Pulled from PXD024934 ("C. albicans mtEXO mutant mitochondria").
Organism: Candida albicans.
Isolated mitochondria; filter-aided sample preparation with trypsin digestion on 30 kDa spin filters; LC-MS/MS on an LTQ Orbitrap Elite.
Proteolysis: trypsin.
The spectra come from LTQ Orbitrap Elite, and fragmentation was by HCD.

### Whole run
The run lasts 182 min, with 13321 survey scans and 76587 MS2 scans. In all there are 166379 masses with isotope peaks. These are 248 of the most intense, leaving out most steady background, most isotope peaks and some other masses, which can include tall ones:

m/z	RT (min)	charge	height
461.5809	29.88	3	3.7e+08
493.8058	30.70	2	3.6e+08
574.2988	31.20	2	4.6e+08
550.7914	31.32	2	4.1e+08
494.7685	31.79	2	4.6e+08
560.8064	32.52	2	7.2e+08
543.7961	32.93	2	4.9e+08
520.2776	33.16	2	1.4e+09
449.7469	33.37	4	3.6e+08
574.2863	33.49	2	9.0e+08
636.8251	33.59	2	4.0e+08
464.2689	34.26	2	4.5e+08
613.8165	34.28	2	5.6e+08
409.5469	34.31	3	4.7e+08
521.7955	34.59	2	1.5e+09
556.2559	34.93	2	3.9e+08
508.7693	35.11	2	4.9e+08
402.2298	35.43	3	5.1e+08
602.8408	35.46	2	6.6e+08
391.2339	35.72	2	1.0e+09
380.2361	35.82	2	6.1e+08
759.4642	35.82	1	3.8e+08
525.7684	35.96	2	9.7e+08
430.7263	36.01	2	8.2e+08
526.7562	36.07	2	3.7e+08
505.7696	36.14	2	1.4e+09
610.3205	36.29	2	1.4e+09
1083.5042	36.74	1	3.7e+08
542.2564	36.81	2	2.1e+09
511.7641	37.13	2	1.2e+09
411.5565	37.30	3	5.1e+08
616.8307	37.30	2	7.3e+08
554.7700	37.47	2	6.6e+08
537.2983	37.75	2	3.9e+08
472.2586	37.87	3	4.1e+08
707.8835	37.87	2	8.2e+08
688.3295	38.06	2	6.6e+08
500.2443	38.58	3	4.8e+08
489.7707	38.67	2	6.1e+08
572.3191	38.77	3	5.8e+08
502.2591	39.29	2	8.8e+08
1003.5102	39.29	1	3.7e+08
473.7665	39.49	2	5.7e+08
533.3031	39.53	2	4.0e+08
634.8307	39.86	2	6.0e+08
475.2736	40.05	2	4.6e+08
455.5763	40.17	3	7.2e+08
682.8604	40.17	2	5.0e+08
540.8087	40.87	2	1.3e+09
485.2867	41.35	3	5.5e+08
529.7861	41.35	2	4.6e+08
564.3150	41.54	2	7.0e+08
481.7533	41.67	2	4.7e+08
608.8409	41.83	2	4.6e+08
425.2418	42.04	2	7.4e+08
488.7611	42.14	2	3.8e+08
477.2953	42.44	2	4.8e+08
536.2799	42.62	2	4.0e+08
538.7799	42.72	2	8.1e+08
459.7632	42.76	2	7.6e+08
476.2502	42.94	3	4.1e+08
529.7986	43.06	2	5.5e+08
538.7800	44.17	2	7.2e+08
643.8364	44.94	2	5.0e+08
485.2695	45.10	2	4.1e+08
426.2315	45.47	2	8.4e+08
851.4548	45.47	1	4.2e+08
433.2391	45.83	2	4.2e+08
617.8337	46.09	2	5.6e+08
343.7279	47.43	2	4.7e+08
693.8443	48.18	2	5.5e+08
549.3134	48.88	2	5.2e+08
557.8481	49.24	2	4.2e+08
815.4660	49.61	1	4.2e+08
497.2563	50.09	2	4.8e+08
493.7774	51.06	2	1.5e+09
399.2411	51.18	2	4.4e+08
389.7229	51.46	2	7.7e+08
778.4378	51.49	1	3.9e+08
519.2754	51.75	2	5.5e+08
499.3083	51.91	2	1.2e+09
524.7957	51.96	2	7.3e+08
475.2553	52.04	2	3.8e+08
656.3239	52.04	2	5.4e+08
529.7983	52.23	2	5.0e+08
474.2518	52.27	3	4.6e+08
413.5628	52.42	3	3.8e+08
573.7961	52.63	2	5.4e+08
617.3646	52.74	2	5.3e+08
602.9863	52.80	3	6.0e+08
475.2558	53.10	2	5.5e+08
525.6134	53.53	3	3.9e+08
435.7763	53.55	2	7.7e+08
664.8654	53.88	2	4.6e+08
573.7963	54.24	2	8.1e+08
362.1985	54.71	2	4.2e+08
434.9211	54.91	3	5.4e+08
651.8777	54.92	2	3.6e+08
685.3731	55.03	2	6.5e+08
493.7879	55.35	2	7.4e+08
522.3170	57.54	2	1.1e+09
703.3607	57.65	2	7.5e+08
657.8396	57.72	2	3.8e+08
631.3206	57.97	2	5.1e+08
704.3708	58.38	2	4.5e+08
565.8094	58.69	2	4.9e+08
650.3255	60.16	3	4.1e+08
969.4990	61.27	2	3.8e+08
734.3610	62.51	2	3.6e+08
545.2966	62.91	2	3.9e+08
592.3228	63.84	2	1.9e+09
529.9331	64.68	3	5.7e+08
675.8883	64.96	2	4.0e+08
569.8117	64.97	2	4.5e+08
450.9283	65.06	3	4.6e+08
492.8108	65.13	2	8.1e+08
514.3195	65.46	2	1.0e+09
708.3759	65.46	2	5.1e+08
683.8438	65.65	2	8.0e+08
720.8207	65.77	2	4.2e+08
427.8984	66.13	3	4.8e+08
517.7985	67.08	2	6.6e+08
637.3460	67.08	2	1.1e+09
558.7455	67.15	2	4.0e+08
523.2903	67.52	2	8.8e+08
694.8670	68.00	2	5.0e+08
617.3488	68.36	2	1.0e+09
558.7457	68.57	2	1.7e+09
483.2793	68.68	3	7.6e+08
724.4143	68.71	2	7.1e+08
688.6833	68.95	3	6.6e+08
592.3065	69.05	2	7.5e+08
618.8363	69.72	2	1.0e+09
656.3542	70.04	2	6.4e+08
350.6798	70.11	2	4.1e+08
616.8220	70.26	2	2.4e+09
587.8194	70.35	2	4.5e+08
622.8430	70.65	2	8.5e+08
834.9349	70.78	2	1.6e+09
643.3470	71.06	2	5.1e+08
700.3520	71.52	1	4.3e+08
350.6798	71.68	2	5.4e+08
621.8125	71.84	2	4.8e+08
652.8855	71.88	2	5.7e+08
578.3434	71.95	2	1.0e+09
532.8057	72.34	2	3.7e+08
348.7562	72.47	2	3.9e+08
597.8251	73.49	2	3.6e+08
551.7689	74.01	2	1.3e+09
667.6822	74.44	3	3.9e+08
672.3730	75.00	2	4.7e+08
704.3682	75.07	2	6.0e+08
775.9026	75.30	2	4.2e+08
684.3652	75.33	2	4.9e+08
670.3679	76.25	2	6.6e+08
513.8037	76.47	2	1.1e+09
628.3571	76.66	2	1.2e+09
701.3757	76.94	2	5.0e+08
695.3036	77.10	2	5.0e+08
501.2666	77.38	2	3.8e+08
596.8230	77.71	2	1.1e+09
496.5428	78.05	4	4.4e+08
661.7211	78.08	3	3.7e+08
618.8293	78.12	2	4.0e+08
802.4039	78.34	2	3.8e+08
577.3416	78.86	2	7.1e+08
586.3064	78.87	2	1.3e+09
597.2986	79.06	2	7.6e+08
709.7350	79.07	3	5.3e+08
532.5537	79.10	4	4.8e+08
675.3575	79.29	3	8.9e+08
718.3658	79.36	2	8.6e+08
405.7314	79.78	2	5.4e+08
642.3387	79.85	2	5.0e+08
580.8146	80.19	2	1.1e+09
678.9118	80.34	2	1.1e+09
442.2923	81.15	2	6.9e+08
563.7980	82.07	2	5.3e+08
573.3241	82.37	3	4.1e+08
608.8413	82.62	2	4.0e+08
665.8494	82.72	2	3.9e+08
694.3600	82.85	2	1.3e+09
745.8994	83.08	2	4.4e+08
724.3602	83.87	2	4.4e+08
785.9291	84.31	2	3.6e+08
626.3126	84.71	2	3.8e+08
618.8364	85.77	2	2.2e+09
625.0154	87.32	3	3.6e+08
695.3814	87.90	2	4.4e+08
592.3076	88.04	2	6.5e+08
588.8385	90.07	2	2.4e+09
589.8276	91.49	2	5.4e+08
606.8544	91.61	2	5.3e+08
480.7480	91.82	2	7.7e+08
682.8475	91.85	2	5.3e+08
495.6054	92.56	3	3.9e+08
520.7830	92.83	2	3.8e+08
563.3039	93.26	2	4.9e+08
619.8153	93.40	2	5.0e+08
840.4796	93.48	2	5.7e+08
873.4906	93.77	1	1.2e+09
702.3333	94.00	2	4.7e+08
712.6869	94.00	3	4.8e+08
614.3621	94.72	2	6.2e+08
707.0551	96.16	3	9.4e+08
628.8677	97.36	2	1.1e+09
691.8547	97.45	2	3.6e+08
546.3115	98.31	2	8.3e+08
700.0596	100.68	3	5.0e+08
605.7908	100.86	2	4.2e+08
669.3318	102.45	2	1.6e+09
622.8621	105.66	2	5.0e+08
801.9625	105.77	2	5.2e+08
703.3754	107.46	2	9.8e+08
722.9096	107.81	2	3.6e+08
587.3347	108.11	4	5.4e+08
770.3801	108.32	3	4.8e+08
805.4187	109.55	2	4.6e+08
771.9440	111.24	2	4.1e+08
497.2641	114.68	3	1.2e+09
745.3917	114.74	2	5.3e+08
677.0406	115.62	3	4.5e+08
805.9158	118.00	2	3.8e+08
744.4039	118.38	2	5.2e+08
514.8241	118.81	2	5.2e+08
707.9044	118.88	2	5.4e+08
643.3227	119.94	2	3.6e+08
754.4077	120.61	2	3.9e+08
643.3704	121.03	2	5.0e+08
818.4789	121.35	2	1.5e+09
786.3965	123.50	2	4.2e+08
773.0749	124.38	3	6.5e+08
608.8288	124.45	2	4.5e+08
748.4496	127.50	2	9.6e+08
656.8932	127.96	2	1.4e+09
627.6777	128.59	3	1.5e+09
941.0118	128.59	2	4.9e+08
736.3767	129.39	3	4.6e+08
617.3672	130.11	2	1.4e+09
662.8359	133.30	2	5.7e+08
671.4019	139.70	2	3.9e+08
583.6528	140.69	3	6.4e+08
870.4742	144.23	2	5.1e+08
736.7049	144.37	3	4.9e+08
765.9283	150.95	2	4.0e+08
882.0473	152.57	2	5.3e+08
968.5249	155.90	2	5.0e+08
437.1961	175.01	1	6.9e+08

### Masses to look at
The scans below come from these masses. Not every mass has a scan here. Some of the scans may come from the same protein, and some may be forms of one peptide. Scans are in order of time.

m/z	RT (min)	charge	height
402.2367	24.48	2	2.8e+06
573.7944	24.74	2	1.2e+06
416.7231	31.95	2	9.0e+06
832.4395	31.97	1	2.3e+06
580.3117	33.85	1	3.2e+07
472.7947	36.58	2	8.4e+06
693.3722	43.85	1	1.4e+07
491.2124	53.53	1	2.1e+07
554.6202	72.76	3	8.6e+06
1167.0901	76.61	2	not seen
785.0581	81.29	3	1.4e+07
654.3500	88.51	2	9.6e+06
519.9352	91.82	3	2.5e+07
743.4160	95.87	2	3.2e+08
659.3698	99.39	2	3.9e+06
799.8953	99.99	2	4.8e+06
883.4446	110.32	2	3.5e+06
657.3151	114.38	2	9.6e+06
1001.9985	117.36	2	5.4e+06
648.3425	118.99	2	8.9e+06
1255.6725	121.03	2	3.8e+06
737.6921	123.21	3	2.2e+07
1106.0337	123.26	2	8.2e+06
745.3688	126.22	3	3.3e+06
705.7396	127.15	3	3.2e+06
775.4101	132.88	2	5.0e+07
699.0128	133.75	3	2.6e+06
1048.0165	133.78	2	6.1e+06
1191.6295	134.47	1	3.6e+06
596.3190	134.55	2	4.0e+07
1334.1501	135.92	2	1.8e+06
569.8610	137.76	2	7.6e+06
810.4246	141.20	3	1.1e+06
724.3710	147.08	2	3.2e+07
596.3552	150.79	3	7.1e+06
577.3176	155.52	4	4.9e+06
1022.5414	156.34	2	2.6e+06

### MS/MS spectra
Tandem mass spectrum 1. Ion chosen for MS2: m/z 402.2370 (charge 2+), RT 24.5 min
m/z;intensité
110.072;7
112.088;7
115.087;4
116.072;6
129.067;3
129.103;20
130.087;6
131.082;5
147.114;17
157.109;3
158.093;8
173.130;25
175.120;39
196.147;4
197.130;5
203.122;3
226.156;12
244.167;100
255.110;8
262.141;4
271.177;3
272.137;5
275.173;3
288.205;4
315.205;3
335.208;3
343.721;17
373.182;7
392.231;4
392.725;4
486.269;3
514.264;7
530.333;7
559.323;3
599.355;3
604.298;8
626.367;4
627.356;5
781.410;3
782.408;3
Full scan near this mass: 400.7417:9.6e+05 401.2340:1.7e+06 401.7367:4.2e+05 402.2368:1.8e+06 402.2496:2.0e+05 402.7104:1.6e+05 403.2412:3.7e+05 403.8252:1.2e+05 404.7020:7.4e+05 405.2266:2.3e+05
Rank 1: VNTTIGAK 90%
Matched peaks: 129.103 y1-H2O, 147.114 y1, 130.087 y1-NH3, 275.173 y3

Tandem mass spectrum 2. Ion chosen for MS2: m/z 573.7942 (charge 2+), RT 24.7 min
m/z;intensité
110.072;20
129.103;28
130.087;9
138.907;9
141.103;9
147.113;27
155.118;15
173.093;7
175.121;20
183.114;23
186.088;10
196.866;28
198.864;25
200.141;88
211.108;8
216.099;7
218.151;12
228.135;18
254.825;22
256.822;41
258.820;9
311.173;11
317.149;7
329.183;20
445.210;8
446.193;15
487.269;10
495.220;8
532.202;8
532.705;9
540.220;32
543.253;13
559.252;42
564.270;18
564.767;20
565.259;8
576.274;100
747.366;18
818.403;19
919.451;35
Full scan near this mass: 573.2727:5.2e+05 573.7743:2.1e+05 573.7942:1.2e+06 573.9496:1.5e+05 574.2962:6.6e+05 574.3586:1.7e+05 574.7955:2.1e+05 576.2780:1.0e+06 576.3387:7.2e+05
Rank 1: NLTANANTEAK 99%
Matched peaks: 200.141 a2, 919.451 y9, 129.103 y1-H2O, 147.113 y1, 329.183 b3, 818.403 y8, 747.366 y7, 228.135 b2, 218.151 y2, 311.173 b3-H2O, 130.087 y1-NH3, 211.108 b2-NH3

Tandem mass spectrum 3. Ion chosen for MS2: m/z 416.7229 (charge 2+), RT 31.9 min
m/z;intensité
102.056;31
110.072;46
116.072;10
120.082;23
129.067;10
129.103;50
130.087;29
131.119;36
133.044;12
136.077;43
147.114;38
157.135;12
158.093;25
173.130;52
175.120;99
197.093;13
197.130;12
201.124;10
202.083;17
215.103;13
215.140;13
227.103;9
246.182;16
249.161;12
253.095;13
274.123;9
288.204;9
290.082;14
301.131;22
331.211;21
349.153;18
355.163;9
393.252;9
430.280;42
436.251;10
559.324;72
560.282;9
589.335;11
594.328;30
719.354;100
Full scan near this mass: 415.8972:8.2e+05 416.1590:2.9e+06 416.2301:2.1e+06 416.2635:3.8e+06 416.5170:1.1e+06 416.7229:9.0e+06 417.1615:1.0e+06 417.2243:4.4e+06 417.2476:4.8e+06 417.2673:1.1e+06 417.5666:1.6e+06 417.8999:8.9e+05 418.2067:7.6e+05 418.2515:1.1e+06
Rank 1: IC(cam)EVGVR 90%
Matched peaks: 719.354 y6, 175.120 y1, 559.324 y5, 430.280 y4, 102.056 immonium E, 158.093 y1-NH3, 331.211 y3, 133.044 immonium C(cam), 274.123 b2

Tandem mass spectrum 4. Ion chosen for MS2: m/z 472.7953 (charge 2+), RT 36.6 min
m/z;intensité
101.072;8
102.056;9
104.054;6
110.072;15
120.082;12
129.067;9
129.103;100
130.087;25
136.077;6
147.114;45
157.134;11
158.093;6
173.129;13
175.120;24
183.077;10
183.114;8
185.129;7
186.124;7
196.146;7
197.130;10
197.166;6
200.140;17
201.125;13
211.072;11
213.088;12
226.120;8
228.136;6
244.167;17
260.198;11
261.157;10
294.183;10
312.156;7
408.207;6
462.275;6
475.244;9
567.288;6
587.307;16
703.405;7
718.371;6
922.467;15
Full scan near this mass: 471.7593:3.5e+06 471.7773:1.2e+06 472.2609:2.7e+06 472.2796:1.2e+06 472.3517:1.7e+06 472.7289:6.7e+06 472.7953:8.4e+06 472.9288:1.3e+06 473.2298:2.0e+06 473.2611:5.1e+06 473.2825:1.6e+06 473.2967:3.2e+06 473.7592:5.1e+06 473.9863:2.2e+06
Rank 1: KIESLINK 75%; alternatively anything else 25%
Matched peaks: 129.103 y1-H2O, 147.114 y1, 130.087 y1-NH3, 244.167 y4²⁺, 261.157 y2, 102.056 immonium E, 703.405 y6

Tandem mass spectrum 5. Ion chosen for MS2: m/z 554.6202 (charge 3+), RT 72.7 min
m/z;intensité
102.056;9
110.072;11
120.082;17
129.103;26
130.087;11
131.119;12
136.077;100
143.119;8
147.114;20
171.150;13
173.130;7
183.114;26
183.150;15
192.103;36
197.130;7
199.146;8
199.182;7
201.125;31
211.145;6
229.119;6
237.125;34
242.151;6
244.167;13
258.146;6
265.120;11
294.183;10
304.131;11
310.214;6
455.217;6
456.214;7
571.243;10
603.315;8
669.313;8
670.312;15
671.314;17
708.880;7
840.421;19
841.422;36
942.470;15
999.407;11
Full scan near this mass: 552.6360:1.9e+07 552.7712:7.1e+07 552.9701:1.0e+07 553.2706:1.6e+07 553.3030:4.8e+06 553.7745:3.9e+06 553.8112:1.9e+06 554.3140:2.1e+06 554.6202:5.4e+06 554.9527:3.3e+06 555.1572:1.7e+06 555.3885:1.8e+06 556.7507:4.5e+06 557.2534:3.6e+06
Rank 1: EVDITNHSLTYIEK 60%; alternatively anything else 40%
Matched peaks: 136.077 immonium Y, 201.125 a2, 129.103 y1-H2O, 147.114 y1, 110.072 immonium H, 130.087 y1-NH3, 102.056 a1, 603.315 y10²⁺, 258.146 y2-H2O, 229.119 b2

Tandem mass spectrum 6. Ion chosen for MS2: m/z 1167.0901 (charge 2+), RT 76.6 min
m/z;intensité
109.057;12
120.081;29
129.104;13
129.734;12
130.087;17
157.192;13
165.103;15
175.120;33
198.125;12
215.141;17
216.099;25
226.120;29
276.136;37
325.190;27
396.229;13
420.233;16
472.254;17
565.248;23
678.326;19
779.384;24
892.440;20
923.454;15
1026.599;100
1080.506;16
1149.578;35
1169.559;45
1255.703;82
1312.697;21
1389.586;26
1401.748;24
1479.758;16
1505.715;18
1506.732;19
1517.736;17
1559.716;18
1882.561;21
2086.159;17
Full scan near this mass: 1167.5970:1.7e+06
Rank 1: none found

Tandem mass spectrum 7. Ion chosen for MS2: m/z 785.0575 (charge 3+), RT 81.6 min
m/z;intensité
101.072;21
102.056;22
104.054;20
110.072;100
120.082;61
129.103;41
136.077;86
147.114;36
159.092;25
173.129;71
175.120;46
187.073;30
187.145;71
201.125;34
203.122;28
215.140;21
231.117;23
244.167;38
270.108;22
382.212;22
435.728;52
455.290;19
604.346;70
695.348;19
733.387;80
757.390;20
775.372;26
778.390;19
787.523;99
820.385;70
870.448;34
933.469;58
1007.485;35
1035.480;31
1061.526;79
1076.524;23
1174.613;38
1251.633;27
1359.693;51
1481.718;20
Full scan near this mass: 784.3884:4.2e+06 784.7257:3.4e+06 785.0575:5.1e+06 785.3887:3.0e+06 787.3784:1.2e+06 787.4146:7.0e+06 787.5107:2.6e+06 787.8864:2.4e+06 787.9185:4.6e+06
Rank 1: SIFLRPGAMYDETHEGGLTTR at M+2 90%
Matched peaks: 110.072 immonium H, 136.077 immonium Y, 733.387 y7, 173.129 a2, 187.145 int LT-CO, 604.346 y6, 120.082 immonium F, 435.728 y8²⁺, 175.120 y1, 201.125 b2, 870.448 y8, 187.073 int EG, 1251.633 b11, 102.056 immonium E, 215.140 int LT, 1481.718 b13, 104.054 immonium M, 778.390 precursor-H2O³⁺

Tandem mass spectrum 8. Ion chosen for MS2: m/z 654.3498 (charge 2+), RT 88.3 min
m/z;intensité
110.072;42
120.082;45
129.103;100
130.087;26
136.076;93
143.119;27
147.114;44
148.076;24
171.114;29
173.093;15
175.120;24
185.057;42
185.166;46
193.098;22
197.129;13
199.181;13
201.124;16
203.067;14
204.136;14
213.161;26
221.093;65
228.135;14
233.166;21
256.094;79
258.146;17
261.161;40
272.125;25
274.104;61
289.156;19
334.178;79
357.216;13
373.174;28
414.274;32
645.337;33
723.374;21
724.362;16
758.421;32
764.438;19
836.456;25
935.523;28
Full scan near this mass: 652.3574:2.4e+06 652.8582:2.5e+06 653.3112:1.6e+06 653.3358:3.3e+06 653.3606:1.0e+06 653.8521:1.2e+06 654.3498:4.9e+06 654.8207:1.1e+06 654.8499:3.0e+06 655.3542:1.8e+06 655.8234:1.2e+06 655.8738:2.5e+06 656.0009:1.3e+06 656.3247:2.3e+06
Rank 1: DSAVVLADNYIK 99%
Matched peaks: 129.103 y1-H2O, 136.076 immonium Y, 256.094 b3-H2O, 274.104 b3, 147.114 y1, 185.057 b2-H2O, 373.174 b4, 935.523 y8, 130.087 y1-NH3, 836.456 y7, 723.374 y6, 258.146 int SAV, 203.067 b2, 357.216 int SAVV

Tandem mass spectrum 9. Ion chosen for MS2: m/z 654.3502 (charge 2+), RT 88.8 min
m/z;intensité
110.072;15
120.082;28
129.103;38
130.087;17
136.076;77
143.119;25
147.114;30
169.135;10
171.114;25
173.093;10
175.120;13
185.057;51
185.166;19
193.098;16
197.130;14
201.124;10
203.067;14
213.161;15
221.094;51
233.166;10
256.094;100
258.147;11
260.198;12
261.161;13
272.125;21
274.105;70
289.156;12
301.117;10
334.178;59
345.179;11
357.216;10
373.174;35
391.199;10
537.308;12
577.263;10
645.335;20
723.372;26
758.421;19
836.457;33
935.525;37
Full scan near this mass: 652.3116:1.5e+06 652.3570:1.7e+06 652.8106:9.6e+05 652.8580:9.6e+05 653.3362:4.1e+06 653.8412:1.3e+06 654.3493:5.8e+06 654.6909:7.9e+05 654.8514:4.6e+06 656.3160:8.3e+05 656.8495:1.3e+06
Same precursor as scan 8. Shared peaks include scan 8's b2, b3, b4, y1, y6, y7 and y8.
Rank 1: DSAVVLADNYIK 99%
Matched peaks: 256.094 b3-H2O, 136.076 immonium Y, 274.105 b3, 185.057 b2-H2O, 129.103 y1-H2O, 935.525 y8, 373.174 b4, 836.457 y7, 147.114 y1, 723.372 y6, 171.114 int AV, 143.119 int AV-CO, 185.166 int VL-CO, 130.087 y1-NH3, 213.161 int VL, 203.067 b2, 260.198 y2, 537.308 y4, 258.147 int SAV, 345.179 a4, 391.199 int NYI, 357.216 int SAVV, 301.117 int ADN

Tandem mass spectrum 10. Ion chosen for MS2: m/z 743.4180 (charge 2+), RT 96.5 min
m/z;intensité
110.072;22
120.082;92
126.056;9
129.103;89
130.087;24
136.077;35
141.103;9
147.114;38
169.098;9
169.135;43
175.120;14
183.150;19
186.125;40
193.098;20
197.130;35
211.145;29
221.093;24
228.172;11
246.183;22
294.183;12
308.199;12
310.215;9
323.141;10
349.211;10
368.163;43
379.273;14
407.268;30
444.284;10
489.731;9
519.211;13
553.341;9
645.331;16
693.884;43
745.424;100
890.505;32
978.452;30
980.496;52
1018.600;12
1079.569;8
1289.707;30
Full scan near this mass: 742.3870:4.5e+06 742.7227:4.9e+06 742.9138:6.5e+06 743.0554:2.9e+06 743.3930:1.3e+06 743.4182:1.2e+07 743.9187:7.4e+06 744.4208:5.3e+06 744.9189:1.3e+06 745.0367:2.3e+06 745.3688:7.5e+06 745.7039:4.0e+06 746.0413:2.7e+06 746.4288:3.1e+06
Rank 1: VPPLVPEEYITTK 99%
Matched peaks: 129.103 y1-H2O, 980.496 y8, 693.884 y12²⁺, 169.135 a2, 147.114 y1, 197.130 b2, 136.077 immonium Y, 407.268 b4, 1289.707 y11, 130.087 y1-NH3, 379.273 a4, 519.211 int PEEY, 308.199 int PPL, 294.183 b3, 349.211 y3, 444.284 y4-H2O, 310.215 int PLV, 1079.569 y9

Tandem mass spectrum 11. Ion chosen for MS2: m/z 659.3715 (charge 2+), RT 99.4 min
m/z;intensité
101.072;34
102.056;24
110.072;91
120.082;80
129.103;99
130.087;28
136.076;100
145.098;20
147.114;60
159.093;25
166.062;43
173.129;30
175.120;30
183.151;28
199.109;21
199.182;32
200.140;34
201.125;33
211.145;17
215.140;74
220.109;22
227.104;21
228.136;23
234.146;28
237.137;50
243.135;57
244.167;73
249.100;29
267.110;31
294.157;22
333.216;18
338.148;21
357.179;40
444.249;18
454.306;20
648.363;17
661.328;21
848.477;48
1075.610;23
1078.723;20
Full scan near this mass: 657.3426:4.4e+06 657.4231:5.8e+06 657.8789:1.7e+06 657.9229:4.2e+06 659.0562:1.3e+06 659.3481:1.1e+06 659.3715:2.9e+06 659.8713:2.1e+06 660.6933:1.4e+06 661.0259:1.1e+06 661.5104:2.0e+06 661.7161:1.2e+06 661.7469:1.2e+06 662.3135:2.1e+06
Rank 1: LENLSLDSIVSK 99%
Matched peaks: 129.103 y1-H2O, 215.140 a2, 147.114 y1, 243.135 b2, 848.477 y8, 357.179 b3, 130.087 y1-NH3, 234.146 y2, 102.056 immonium E, 1075.610 y10, 333.216 y3, 648.363 y6

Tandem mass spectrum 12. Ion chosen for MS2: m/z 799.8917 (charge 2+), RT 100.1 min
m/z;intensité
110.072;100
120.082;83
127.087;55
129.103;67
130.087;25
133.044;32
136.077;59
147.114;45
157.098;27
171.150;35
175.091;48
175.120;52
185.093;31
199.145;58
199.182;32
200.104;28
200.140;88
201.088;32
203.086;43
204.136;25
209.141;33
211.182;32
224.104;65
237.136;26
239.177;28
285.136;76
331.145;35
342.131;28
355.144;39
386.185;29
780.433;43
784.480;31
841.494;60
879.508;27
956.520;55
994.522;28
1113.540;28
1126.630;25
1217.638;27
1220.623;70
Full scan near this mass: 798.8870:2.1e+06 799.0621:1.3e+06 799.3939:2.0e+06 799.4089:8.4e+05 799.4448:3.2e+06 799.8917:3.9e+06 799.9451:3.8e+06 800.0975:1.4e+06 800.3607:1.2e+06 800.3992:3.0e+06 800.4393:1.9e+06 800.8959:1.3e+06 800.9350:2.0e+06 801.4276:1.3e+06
Rank 1: NLPSFSSEVFQTN(deam)K 25%; alternatively N(deam)LPSFSSEVFQTNK 20%; alternatively anything else 55%
Matched peaks for the leading candidate: 200.140 a2, 120.082 immonium F, 129.103 y1-H2O, 147.114 y1, 130.087 y1-NH3

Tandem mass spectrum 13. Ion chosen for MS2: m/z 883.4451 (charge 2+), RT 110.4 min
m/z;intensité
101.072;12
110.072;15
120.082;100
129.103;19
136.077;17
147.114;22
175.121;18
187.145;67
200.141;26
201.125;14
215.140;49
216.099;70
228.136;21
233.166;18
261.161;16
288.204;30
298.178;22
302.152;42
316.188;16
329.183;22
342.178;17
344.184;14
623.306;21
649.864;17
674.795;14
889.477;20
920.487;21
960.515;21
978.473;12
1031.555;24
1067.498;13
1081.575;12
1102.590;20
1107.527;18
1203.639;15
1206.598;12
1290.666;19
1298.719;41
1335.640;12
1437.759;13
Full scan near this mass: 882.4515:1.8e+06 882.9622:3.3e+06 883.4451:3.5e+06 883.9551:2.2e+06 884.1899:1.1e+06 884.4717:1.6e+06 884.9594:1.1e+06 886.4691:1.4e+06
Rank 1: NINMLIIDSEPYSEK 90%
Matched peaks: 200.141 a2, 147.114 y1, 623.306 y5, 228.136 b2, 129.103 y1-H2O, 342.178 b3, 136.077 immonium Y, 1067.498 y9

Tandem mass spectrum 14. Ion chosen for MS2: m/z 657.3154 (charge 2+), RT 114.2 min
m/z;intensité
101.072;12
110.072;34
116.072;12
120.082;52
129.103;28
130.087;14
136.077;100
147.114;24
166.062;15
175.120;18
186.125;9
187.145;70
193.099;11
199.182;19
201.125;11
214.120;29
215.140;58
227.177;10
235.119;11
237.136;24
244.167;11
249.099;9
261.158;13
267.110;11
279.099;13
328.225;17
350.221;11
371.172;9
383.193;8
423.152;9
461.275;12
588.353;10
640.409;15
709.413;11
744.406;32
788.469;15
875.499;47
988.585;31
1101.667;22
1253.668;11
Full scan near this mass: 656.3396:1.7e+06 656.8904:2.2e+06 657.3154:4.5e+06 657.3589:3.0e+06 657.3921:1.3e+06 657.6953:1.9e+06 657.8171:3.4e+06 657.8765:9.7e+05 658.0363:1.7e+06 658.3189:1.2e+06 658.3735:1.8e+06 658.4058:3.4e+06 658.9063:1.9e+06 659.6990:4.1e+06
Rank 1: SGYDFPWSLNK 90%
Matched peaks: 136.077 immonium Y, 120.082 immonium F, 744.406 y6, 129.103 y1-H2O, 147.114 y1, 130.087 y1-NH3, 261.158 y2, 461.275 y4, 371.172 int PWS, 423.152 b4

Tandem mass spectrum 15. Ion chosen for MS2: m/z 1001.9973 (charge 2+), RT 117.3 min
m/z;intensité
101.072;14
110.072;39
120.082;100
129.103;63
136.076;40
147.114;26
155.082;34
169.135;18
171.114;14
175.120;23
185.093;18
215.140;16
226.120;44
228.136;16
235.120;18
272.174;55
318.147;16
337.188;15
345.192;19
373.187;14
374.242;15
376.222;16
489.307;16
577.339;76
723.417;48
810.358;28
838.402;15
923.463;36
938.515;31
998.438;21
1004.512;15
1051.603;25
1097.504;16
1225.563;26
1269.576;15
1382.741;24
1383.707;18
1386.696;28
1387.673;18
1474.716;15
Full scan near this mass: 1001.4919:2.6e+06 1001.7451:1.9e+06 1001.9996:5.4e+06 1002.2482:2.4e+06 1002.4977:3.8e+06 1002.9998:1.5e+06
Rank 1: PANFEYVM(ox)KETMERLK at M+1 20%; alternatively LNTSVFHFFAPTDYQSK at M+1 5%; alternatively anything else 75%
Matched peaks for the leading candidate: 120.082 immonium F, 129.103 y1-H2O, 136.076 immonium Y, 1225.563 b10, 147.114 y1

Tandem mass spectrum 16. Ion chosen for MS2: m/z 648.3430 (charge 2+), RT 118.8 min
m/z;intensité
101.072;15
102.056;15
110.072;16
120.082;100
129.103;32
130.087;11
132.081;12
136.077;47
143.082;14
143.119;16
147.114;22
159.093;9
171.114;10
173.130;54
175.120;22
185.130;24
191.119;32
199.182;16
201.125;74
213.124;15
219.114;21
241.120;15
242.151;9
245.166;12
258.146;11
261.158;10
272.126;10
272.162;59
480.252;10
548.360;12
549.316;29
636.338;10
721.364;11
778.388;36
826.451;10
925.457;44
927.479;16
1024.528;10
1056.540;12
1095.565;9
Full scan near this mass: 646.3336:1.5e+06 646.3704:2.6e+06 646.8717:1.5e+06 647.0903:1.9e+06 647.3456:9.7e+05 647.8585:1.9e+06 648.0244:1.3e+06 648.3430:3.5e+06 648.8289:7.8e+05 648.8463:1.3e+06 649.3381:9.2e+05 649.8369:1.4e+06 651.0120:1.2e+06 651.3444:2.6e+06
Rank 1: SIAVFGGN(deam)GFLGR 95%
Matched peaks: 120.082 immonium F, 201.125 b2, 272.162 b3, 173.130 a2, 925.457 y9, 778.388 y8, 549.316 y5, 185.130 int IA, 175.120 y1, 143.119 int AV-CO, 721.364 y7, 171.114 int AV, 1024.528 y10, 1095.565 y11

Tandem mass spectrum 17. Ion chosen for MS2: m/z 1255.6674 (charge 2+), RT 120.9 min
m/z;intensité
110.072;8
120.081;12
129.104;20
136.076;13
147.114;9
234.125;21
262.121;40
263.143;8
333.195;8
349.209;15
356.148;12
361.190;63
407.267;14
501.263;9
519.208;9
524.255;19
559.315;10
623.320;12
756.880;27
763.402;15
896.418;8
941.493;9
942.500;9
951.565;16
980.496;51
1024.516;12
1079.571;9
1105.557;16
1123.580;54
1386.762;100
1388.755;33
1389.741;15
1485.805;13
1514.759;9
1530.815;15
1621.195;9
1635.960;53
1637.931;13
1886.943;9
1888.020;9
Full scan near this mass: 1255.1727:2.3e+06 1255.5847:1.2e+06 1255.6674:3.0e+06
Rank 1: NFVYVSADKVPPLVPEEYITTK at M+1 99%
Matched peaks: 1386.762 y12, 361.190 b3, 1123.580 b10, 980.496 y8, 262.121 b2, 234.125 a2, 129.104 y1-H2O, 524.255 b4, 1105.557 b10-H2O, 349.209 y3, 407.267 int VPPL, 1485.805 y13, 136.076 immonium Y, 1024.516 b9, 120.081 immonium F, 356.148 int PEE, 623.320 b5, 147.114 y1, 519.208 int PEEY, 1079.571 y9, 263.143 int VY, 896.418 b8, 333.195 a3

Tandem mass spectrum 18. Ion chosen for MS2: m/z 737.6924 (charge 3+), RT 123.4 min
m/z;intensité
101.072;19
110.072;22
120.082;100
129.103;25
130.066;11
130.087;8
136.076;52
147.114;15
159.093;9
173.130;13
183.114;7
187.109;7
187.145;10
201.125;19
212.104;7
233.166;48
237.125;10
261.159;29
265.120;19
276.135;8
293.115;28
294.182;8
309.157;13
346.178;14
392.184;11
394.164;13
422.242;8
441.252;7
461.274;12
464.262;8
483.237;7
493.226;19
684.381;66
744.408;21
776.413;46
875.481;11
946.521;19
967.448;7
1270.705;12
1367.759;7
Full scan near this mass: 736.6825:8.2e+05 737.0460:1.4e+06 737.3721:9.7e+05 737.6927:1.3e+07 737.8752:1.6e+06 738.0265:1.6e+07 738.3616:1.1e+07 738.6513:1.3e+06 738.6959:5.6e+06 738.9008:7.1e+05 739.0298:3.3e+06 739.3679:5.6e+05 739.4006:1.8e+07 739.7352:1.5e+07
Compared with scan 14, the neutral mass is about 897.44 Da heavier. The peaks in common include that scan's y1, y4 and y6.
Rank 1: LFQAVDSHSGYDFPWSLNK 60%; alternatively anything else 40%
Matched peaks: 120.082 immonium F, 136.076 immonium Y, 233.166 a2, 261.159 b2, 129.103 y1-H2O, 110.072 immonium H, 744.408 y6, 201.125 int SL, 101.072 immonium Q, 147.114 y1, 173.130 int SL-CO, 461.274 y4, 159.093 immonium W, 276.135 int FQ, 130.087 y1-NH3, 967.448 b9-H2O, 183.114 int SL-H2O

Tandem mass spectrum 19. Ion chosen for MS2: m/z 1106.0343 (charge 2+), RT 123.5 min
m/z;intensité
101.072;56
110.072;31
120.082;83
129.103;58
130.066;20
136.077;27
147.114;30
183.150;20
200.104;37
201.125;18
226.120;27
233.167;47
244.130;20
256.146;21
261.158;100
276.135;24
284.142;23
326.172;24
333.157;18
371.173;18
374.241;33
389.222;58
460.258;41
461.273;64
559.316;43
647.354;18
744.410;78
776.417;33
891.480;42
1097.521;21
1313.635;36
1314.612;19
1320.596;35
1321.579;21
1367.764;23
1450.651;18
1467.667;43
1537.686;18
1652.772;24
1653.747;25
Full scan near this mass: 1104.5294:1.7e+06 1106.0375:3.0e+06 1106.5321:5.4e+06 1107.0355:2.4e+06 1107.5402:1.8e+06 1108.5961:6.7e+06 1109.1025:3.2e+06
Compared with scan 14, this peptide measures about 897.44 Da heavier. Shared peaks include that scan's y1, y4 and y6. Shifted by that mass: scan 14's b4 to 1320.596 (b12 here).
Rank 1: LFQAVDSHSGYDFPWSLNK 99%
Matched peaks: 261.158 b2, 120.082 immonium F, 744.410 y6, 461.273 y4, 389.222 b3, 129.103 y1-H2O, 101.072 immonium Q, 233.167 a2, 1467.667 b13, 891.480 y7, 460.258 b4, 200.104 int QA, 1313.635 y11, 1320.596 b12, 374.241 y3, 110.072 immonium H, 147.114 y1, 136.077 immonium Y, 1652.772 y14, 276.135 int FQ, 284.142 int PW, 1097.521 precursor-NH3²⁺, 256.146 int PW-CO, 244.130 y2-NH3, 201.125 int SL, 647.354 y5, 371.173 int PWS, 1450.651 b13-NH3

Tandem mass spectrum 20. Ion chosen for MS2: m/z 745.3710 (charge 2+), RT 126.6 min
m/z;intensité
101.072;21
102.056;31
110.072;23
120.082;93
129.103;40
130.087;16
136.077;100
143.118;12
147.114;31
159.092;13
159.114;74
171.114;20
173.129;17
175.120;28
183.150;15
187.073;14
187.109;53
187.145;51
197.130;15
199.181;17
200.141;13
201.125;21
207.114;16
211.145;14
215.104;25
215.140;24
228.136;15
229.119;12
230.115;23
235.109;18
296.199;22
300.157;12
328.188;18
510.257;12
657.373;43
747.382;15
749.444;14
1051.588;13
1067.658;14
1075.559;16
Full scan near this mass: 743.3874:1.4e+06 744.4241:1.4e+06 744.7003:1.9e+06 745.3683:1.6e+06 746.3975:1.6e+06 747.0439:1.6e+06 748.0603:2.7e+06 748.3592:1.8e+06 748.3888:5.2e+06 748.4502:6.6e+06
Rank 1: SVESTFTNLFSEK at M+1 40%; alternatively anything else 60%
Matched peaks: 120.082 immonium F, 159.114 a2, 187.109 b2, 129.103 y1-H2O, 102.056 immonium E, 147.114 y1, 130.087 y1-NH3, 510.257 y4

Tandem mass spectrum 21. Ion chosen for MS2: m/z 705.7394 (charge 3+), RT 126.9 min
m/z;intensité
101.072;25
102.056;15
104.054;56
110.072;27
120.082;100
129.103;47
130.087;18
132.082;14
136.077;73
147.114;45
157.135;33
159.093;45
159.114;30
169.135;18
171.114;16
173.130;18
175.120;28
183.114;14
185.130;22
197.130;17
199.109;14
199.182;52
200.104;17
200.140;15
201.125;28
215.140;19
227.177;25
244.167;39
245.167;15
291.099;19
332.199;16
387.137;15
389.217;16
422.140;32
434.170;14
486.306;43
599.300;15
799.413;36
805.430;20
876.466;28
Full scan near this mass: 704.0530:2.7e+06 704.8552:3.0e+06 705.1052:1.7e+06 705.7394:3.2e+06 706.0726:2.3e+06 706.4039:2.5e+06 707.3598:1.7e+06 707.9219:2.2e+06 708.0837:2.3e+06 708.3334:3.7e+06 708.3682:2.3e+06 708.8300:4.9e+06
Rank 1: ILSNPTLADLVNQHIPTIR 60%; alternatively anything else 40%
Matched peaks: 199.182 a2, 486.306 y4, 175.120 y1, 110.072 immonium H, 101.072 immonium Q, 227.177 b2

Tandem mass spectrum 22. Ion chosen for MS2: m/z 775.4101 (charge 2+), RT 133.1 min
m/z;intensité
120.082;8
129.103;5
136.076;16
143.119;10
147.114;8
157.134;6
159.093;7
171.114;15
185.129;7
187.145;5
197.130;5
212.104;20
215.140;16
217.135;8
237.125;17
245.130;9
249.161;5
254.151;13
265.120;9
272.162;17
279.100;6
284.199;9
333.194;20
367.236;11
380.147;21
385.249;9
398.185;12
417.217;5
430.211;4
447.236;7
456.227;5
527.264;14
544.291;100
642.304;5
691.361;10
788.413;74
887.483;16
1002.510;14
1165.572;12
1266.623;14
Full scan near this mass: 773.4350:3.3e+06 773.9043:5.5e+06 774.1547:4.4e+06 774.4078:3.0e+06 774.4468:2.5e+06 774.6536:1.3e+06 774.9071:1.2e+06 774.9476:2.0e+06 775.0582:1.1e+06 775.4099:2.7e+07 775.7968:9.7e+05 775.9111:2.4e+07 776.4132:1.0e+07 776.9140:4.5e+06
Rank 1: LGITYDVPFPNWK 99%
Matched peaks: 544.291 y4, 788.413 y6, 380.147 int TYD, 212.104 int PN, 333.194 y2, 237.125 int TY-CO, 272.162 int GIT, 136.076 immonium Y, 887.483 y7, 215.140 int IT, 171.114 b2, 1002.510 y8, 1266.623 y10, 527.264 y4-NH3, 254.151 int GIT-H2O, 1165.572 y9, 398.185 int PNW, 367.236 b4-H2O, 143.119 a2, 691.361 y5, 284.199 b3, 385.249 b4, 265.120 int TY, 245.130 int PF, 120.082 immonium F, 147.114 y1, 217.135 int PF-CO, 159.093 immonium W, 447.236 y3, 279.100 int YD, 642.304 int PFPNW, 187.145 int IT-CO, 129.103 y1-H2O, 197.130 int VP, 456.227 int PFPN, 430.211 y3-NH3

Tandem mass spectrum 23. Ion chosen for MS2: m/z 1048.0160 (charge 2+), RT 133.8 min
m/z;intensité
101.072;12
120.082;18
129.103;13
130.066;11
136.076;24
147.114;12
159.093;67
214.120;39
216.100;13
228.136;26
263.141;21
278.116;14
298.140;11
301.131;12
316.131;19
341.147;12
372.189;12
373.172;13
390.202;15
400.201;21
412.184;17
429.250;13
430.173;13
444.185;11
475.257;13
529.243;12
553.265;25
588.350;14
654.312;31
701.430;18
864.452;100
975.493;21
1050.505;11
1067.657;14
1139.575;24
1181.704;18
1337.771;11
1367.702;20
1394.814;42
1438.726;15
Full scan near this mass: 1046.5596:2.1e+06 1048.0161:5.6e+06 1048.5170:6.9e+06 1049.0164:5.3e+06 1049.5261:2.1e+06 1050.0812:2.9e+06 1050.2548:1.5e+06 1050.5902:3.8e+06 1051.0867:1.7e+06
Rank 1: VNWEQADIFQPLTYQDK 99%
Matched peaks: 864.452 y7, 159.093 immonium W, 214.120 b2, 654.312 y5, 553.265 y4, 1139.575 y9, 136.076 immonium Y, 400.201 b3, 975.493 y8-NH3, 1367.702 y11, 316.131 int WE, 120.082 immonium F, 1438.726 y12, 390.202 y3, 129.103 y1-H2O, 373.172 y3-NH3, 475.257 int PLTY, 430.173 int NWE, 529.243 b4, 301.131 int NW, 101.072 immonium Q, 372.189 y3-H2O, 147.114 y1

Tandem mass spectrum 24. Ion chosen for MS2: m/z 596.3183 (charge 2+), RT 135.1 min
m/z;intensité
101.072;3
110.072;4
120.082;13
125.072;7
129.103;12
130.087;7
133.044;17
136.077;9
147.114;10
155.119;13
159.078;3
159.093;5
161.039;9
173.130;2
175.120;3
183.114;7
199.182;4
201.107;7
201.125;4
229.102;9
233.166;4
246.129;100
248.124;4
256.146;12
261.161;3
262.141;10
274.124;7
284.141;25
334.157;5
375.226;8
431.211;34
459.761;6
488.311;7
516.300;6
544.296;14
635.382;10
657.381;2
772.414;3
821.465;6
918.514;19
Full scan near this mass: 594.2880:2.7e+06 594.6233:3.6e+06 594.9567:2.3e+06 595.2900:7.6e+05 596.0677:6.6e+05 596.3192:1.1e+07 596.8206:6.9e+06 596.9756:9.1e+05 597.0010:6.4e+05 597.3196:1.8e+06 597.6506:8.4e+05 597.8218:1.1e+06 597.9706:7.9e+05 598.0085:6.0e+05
Rank 1: C(cam)LPWFIIDK 99%
Matched peaks: 246.129 a2, 431.211 int PWF, 284.141 int PW, 918.514 y7, 133.044 a1, 544.296 int LPWF, 120.082 immonium F, 256.146 int PW-CO, 129.103 y1-H2O, 262.141 y2, 147.114 y1, 635.382 y5, 375.226 y3, 274.124 b2, 488.311 y4, 130.087 y1-NH3, 821.465 y6, 459.761 y7²⁺, 516.300 y8²⁺, 334.157 int WF, 159.093 immonium W, 233.166 int FI-CO, 261.161 int FI, 657.381 int PWFII

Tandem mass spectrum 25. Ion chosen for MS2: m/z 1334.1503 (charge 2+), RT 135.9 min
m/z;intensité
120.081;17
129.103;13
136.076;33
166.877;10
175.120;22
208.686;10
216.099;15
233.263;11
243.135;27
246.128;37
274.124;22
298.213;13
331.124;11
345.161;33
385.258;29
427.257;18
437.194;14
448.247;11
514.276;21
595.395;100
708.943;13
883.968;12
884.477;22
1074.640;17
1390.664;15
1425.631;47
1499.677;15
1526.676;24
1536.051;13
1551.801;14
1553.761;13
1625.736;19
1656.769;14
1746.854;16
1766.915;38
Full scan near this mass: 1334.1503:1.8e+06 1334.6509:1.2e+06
Rank 1: C(cam)IAYSNDQYQSDFGPLPDPIPLR at M+1 85%; alternatively anything else 15%
Matched peaks: 595.395 y5, 246.128 a2, 136.076 immonium Y, 345.161 b3, 385.258 y3, 274.124 b2, 175.120 y1, 1074.640 y10, 120.081 immonium F, 216.099 int QS, 331.124 int QSD

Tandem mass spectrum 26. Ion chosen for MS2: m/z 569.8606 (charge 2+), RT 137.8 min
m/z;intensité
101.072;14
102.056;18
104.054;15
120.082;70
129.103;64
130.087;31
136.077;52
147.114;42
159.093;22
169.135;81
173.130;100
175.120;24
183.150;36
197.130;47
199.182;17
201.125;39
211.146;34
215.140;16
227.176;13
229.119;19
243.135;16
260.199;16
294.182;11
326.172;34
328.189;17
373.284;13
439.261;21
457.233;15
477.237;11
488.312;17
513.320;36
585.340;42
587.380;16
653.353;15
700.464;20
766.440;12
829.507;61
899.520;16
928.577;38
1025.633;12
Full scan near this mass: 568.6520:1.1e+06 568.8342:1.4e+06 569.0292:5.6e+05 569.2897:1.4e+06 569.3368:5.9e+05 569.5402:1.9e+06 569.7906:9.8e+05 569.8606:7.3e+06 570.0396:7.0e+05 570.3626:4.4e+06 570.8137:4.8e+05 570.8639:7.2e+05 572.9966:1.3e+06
Rank 1: LPVEIVDLLK 99%
Matched peaks: 129.103 y1-H2O, 829.507 y7, 147.114 y1, 928.577 y8, 183.150 a2, 513.320 y9²⁺, 211.146 b2, 326.172 int PVE, 130.087 y1-NH3, 439.261 b4, 700.464 y6, 102.056 immonium E, 328.189 int IVD, 488.312 y4, 260.199 y2, 587.380 y5, 457.233 int EIVD, 653.353 int PVEIVD, 373.284 y3, 766.440 b7, 1025.633 y9

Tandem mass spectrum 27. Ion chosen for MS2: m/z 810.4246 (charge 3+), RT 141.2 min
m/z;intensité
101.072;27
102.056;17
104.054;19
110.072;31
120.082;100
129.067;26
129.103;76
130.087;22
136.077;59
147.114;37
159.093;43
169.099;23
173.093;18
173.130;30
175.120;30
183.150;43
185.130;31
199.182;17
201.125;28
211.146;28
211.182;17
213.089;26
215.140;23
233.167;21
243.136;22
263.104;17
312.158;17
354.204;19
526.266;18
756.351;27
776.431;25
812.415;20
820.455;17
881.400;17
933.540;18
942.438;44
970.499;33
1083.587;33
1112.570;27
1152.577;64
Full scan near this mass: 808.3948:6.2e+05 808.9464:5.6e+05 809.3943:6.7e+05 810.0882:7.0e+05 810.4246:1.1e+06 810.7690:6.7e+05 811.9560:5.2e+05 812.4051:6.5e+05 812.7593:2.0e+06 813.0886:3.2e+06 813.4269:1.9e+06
Rank 1: VAVTGDSRAILGSFKDNHWTVR 25%; alternatively anything else 75%
Matched peaks: 120.082 immonium F, 159.093 immonium W, 110.072 immonium H, 175.120 y1, 812.415 y6

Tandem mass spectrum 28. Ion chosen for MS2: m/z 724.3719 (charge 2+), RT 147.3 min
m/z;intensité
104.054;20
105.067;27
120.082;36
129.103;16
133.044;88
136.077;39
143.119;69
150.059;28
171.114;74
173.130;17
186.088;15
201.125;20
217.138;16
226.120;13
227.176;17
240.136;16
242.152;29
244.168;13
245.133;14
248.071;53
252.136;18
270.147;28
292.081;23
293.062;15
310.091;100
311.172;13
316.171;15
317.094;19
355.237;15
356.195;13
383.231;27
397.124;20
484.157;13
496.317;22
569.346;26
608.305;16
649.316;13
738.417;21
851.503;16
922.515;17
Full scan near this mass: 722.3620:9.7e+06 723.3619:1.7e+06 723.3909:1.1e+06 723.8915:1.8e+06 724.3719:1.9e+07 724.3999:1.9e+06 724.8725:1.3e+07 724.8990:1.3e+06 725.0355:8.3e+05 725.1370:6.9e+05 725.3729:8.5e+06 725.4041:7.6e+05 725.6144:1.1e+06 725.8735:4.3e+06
Rank 1: no reliable match

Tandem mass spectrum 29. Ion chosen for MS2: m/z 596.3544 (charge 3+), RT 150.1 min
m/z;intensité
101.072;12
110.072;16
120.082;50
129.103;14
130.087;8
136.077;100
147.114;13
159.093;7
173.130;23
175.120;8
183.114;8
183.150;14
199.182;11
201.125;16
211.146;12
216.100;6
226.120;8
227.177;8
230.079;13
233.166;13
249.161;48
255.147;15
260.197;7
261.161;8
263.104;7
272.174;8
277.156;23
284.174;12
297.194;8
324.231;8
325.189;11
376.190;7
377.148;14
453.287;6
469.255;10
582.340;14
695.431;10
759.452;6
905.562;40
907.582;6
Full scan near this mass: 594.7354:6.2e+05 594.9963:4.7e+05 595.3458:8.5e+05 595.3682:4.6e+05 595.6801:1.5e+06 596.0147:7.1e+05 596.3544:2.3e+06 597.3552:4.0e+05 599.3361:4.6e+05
Rank 1: YLLFDNLPLIINAHK at M+3 85%; alternatively anything else 15%
Matched peaks: 136.077 immonium Y, 120.082 immonium F, 249.161 a2, 905.562 y8, 277.156 b2, 110.072 immonium H, 377.148 int FDN, 129.103 y1-H2O, 582.340 y5, 183.150 int LP-CO, 233.166 int LF-CO, 230.079 int DN, 147.114 y1, 211.146 int LP, 284.174 y2, 325.189 int NLP, 199.182 int LL-CO, 469.255 y4, 695.431 y6, 261.161 int LF, 324.231 int LPL, 130.087 y1-NH3, 227.177 int LL, 376.190 int LFD, 263.104 int FD, 453.287 y8²⁺

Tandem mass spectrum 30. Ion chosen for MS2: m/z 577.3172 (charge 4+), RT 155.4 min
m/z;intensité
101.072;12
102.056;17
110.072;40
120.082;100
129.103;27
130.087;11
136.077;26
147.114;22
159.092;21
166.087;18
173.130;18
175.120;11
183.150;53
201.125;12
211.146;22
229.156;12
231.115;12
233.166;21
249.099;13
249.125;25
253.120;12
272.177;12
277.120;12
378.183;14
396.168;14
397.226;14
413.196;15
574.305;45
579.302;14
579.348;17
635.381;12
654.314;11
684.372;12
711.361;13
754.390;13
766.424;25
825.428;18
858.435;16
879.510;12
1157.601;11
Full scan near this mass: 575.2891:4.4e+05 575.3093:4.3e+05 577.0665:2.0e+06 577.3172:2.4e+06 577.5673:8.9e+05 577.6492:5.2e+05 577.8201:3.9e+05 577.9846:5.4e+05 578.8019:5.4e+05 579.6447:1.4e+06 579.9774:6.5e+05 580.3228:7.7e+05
Rank 1: QHFLVEALPIWLFHPVC(cam)AK at M+1 99%
Matched peaks: 120.082 immonium F, 183.150 int LP-CO, 574.305 y5, 110.072 immonium H, 129.103 y1-H2O, 211.146 int LP, 147.114 y1, 159.092 immonium W, 825.428 b7, 102.056 immonium E, 858.435 y7, 413.196 b3, 397.226 int PIW, 579.302 y9²⁺, 396.168 b3-NH3, 378.183 y3, 249.099 b2-NH3, 711.361 y6, 754.390 b6, 201.125 y2-NH3, 101.072 a1, 684.372 y11²⁺, 130.087 y1-NH3, 1157.601 y9

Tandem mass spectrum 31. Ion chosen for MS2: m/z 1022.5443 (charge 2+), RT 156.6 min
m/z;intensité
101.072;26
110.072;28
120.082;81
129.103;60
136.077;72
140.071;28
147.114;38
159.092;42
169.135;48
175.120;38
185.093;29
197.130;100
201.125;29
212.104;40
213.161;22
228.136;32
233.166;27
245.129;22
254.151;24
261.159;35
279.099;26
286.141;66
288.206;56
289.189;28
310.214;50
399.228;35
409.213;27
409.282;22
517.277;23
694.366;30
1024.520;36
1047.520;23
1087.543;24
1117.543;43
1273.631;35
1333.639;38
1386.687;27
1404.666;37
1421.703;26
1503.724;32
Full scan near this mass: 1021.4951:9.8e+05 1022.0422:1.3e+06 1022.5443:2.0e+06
Rank 1: DAVLFLGQLNDELVNAANK 90%
Matched peaks: 120.082 immonium F, 286.141 b3, 129.103 y1-H2O, 147.114 y1, 261.159 y2, 399.228 b4, 101.072 immonium Q, 1087.543 y10, 517.277 y5

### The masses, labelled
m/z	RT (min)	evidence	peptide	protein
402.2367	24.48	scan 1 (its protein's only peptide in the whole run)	VNTTIGAK	NAN1 (rests on one peptide)
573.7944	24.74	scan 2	NLTANANTEAK	ECM17
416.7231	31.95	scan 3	IC(cam)EVGVR	Ubiquinone biosynthesis protein (A0A1D8PQJ9)
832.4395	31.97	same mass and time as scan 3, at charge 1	IC(cam)EVGVR	Ubiquinone biosynthesis protein (A0A1D8PQJ9)
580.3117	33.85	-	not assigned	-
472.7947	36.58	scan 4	KIESLINK (uncertain)	Pumilio-family RNA binding repeat protein (A0A8H6F1L0), if the peptide is right
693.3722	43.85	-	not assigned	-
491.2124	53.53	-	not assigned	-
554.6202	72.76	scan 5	EVDITNHSLTYIEK (uncertain)	ERG251, if the peptide is right
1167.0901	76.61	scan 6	not assigned	-
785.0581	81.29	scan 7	SIFLRPGAMYDETHEGGLTTR at M+2	Ubiquinone biosynthesis protein (A0A1D8PQJ9)
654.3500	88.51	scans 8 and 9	DSAVVLADNYIK	Ubiquinone biosynthesis protein (A0A1D8PQJ9)
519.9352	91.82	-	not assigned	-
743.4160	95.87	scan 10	VPPLVPEEYITTK	Ubiquinone biosynthesis protein (A0A1D8PQJ9)
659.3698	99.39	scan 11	LENLSLDSIVSK	ECM17
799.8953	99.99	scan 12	NLPSFSSEVFQTN(deam)K (only a guess)	ECM17, if the peptide is right
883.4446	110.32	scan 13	NINMLIIDSEPYSEK	ECM17
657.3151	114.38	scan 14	SGYDFPWSLNK	ERG251
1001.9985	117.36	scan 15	PANFEYVM(ox)KETMERLK at M+1 (only a guess)	-
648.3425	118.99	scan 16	SIAVFGGN(deam)GFLGR	Ubiquinone biosynthesis protein (A0A1D8PQJ9)
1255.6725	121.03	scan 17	NFVYVSADKVPPLVPEEYITTK at M+1	Ubiquinone biosynthesis protein (A0A1D8PQJ9)
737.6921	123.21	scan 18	LFQAVDSHSGYDFPWSLNK (uncertain)	ERG251, if the peptide is right
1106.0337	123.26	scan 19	LFQAVDSHSGYDFPWSLNK	ERG251
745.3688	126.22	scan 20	SVESTFTNLFSEK at M+1 (only a guess)	ECM17, if the peptide is right
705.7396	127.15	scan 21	ILSNPTLADLVNQHIPTIR (uncertain)	Pumilio-family RNA binding repeat protein (A0A8H6F1L0), if the peptide is right
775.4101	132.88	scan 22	LGITYDVPFPNWK	ERG251
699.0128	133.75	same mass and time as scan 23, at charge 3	VNWEQADIFQPLTYQDK	Ubiquinone biosynthesis protein (A0A1D8PQJ9)
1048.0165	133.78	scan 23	VNWEQADIFQPLTYQDK	Ubiquinone biosynthesis protein (A0A1D8PQJ9)
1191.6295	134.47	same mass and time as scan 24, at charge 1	C(cam)LPWFIIDK	ERG251
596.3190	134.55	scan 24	C(cam)LPWFIIDK	ERG251
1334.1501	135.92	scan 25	C(cam)IAYSNDQYQSDFGPLPDPIPLR at M+1	Pumilio-family RNA binding repeat protein (A0A8H6F1L0)
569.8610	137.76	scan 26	LPVEIVDLLK	ECM17
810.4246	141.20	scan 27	VAVTGDSRAILGSFKDNHWTVR (only a guess)	-
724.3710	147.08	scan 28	not assigned	-
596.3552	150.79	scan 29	YLLFDNLPLIINAHK at M+3	Pumilio-family RNA binding repeat protein (A0A8H6F1L0)
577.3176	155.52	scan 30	QHFLVEALPIWLFHPVC(cam)AK at M+1	ERG251
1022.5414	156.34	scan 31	DAVLFLGQLNDELVNAANK	ECM17

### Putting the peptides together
- Scans 2, 11, 13, 26 and 31: 5 peptides of Sulfite reductase [NADPH] subunit beta (ECM17, A0A1D8PHL8). These scans cover residues 176-187, 204-222, 442-451, 500-514 and 647-657 of its 1437 residues. Scans 12 and 20 may belong here too.
- Scans 3, 7, 8, 9, 10, 16, 17 and 23: 7 peptides of Ubiquinone biosynthesis protein (CAALFM_C700300WA, A0A1D8PQJ9). These scans cover residues 4-16, 18-24, 51-67, 129-140, 148-169 and 184-204 of its 266 residues.
- Scans 14, 19, 22, 24 and 30: 5 peptides of Erg251p (ERG251, A0A1D8PLB5). These scans cover residues 77-85, 115-146 and 242-260 of its 321 residues. Scans 5 and 18 may belong here too.
- Scans 25 and 29: 2 peptides of Pumilio-family RNA binding repeat protein (FOB64_006678, A0A8H6F1L0). These scans cover residues 198-212 and 389-411 of its 919 residues. Scans 4 and 21 may belong here too.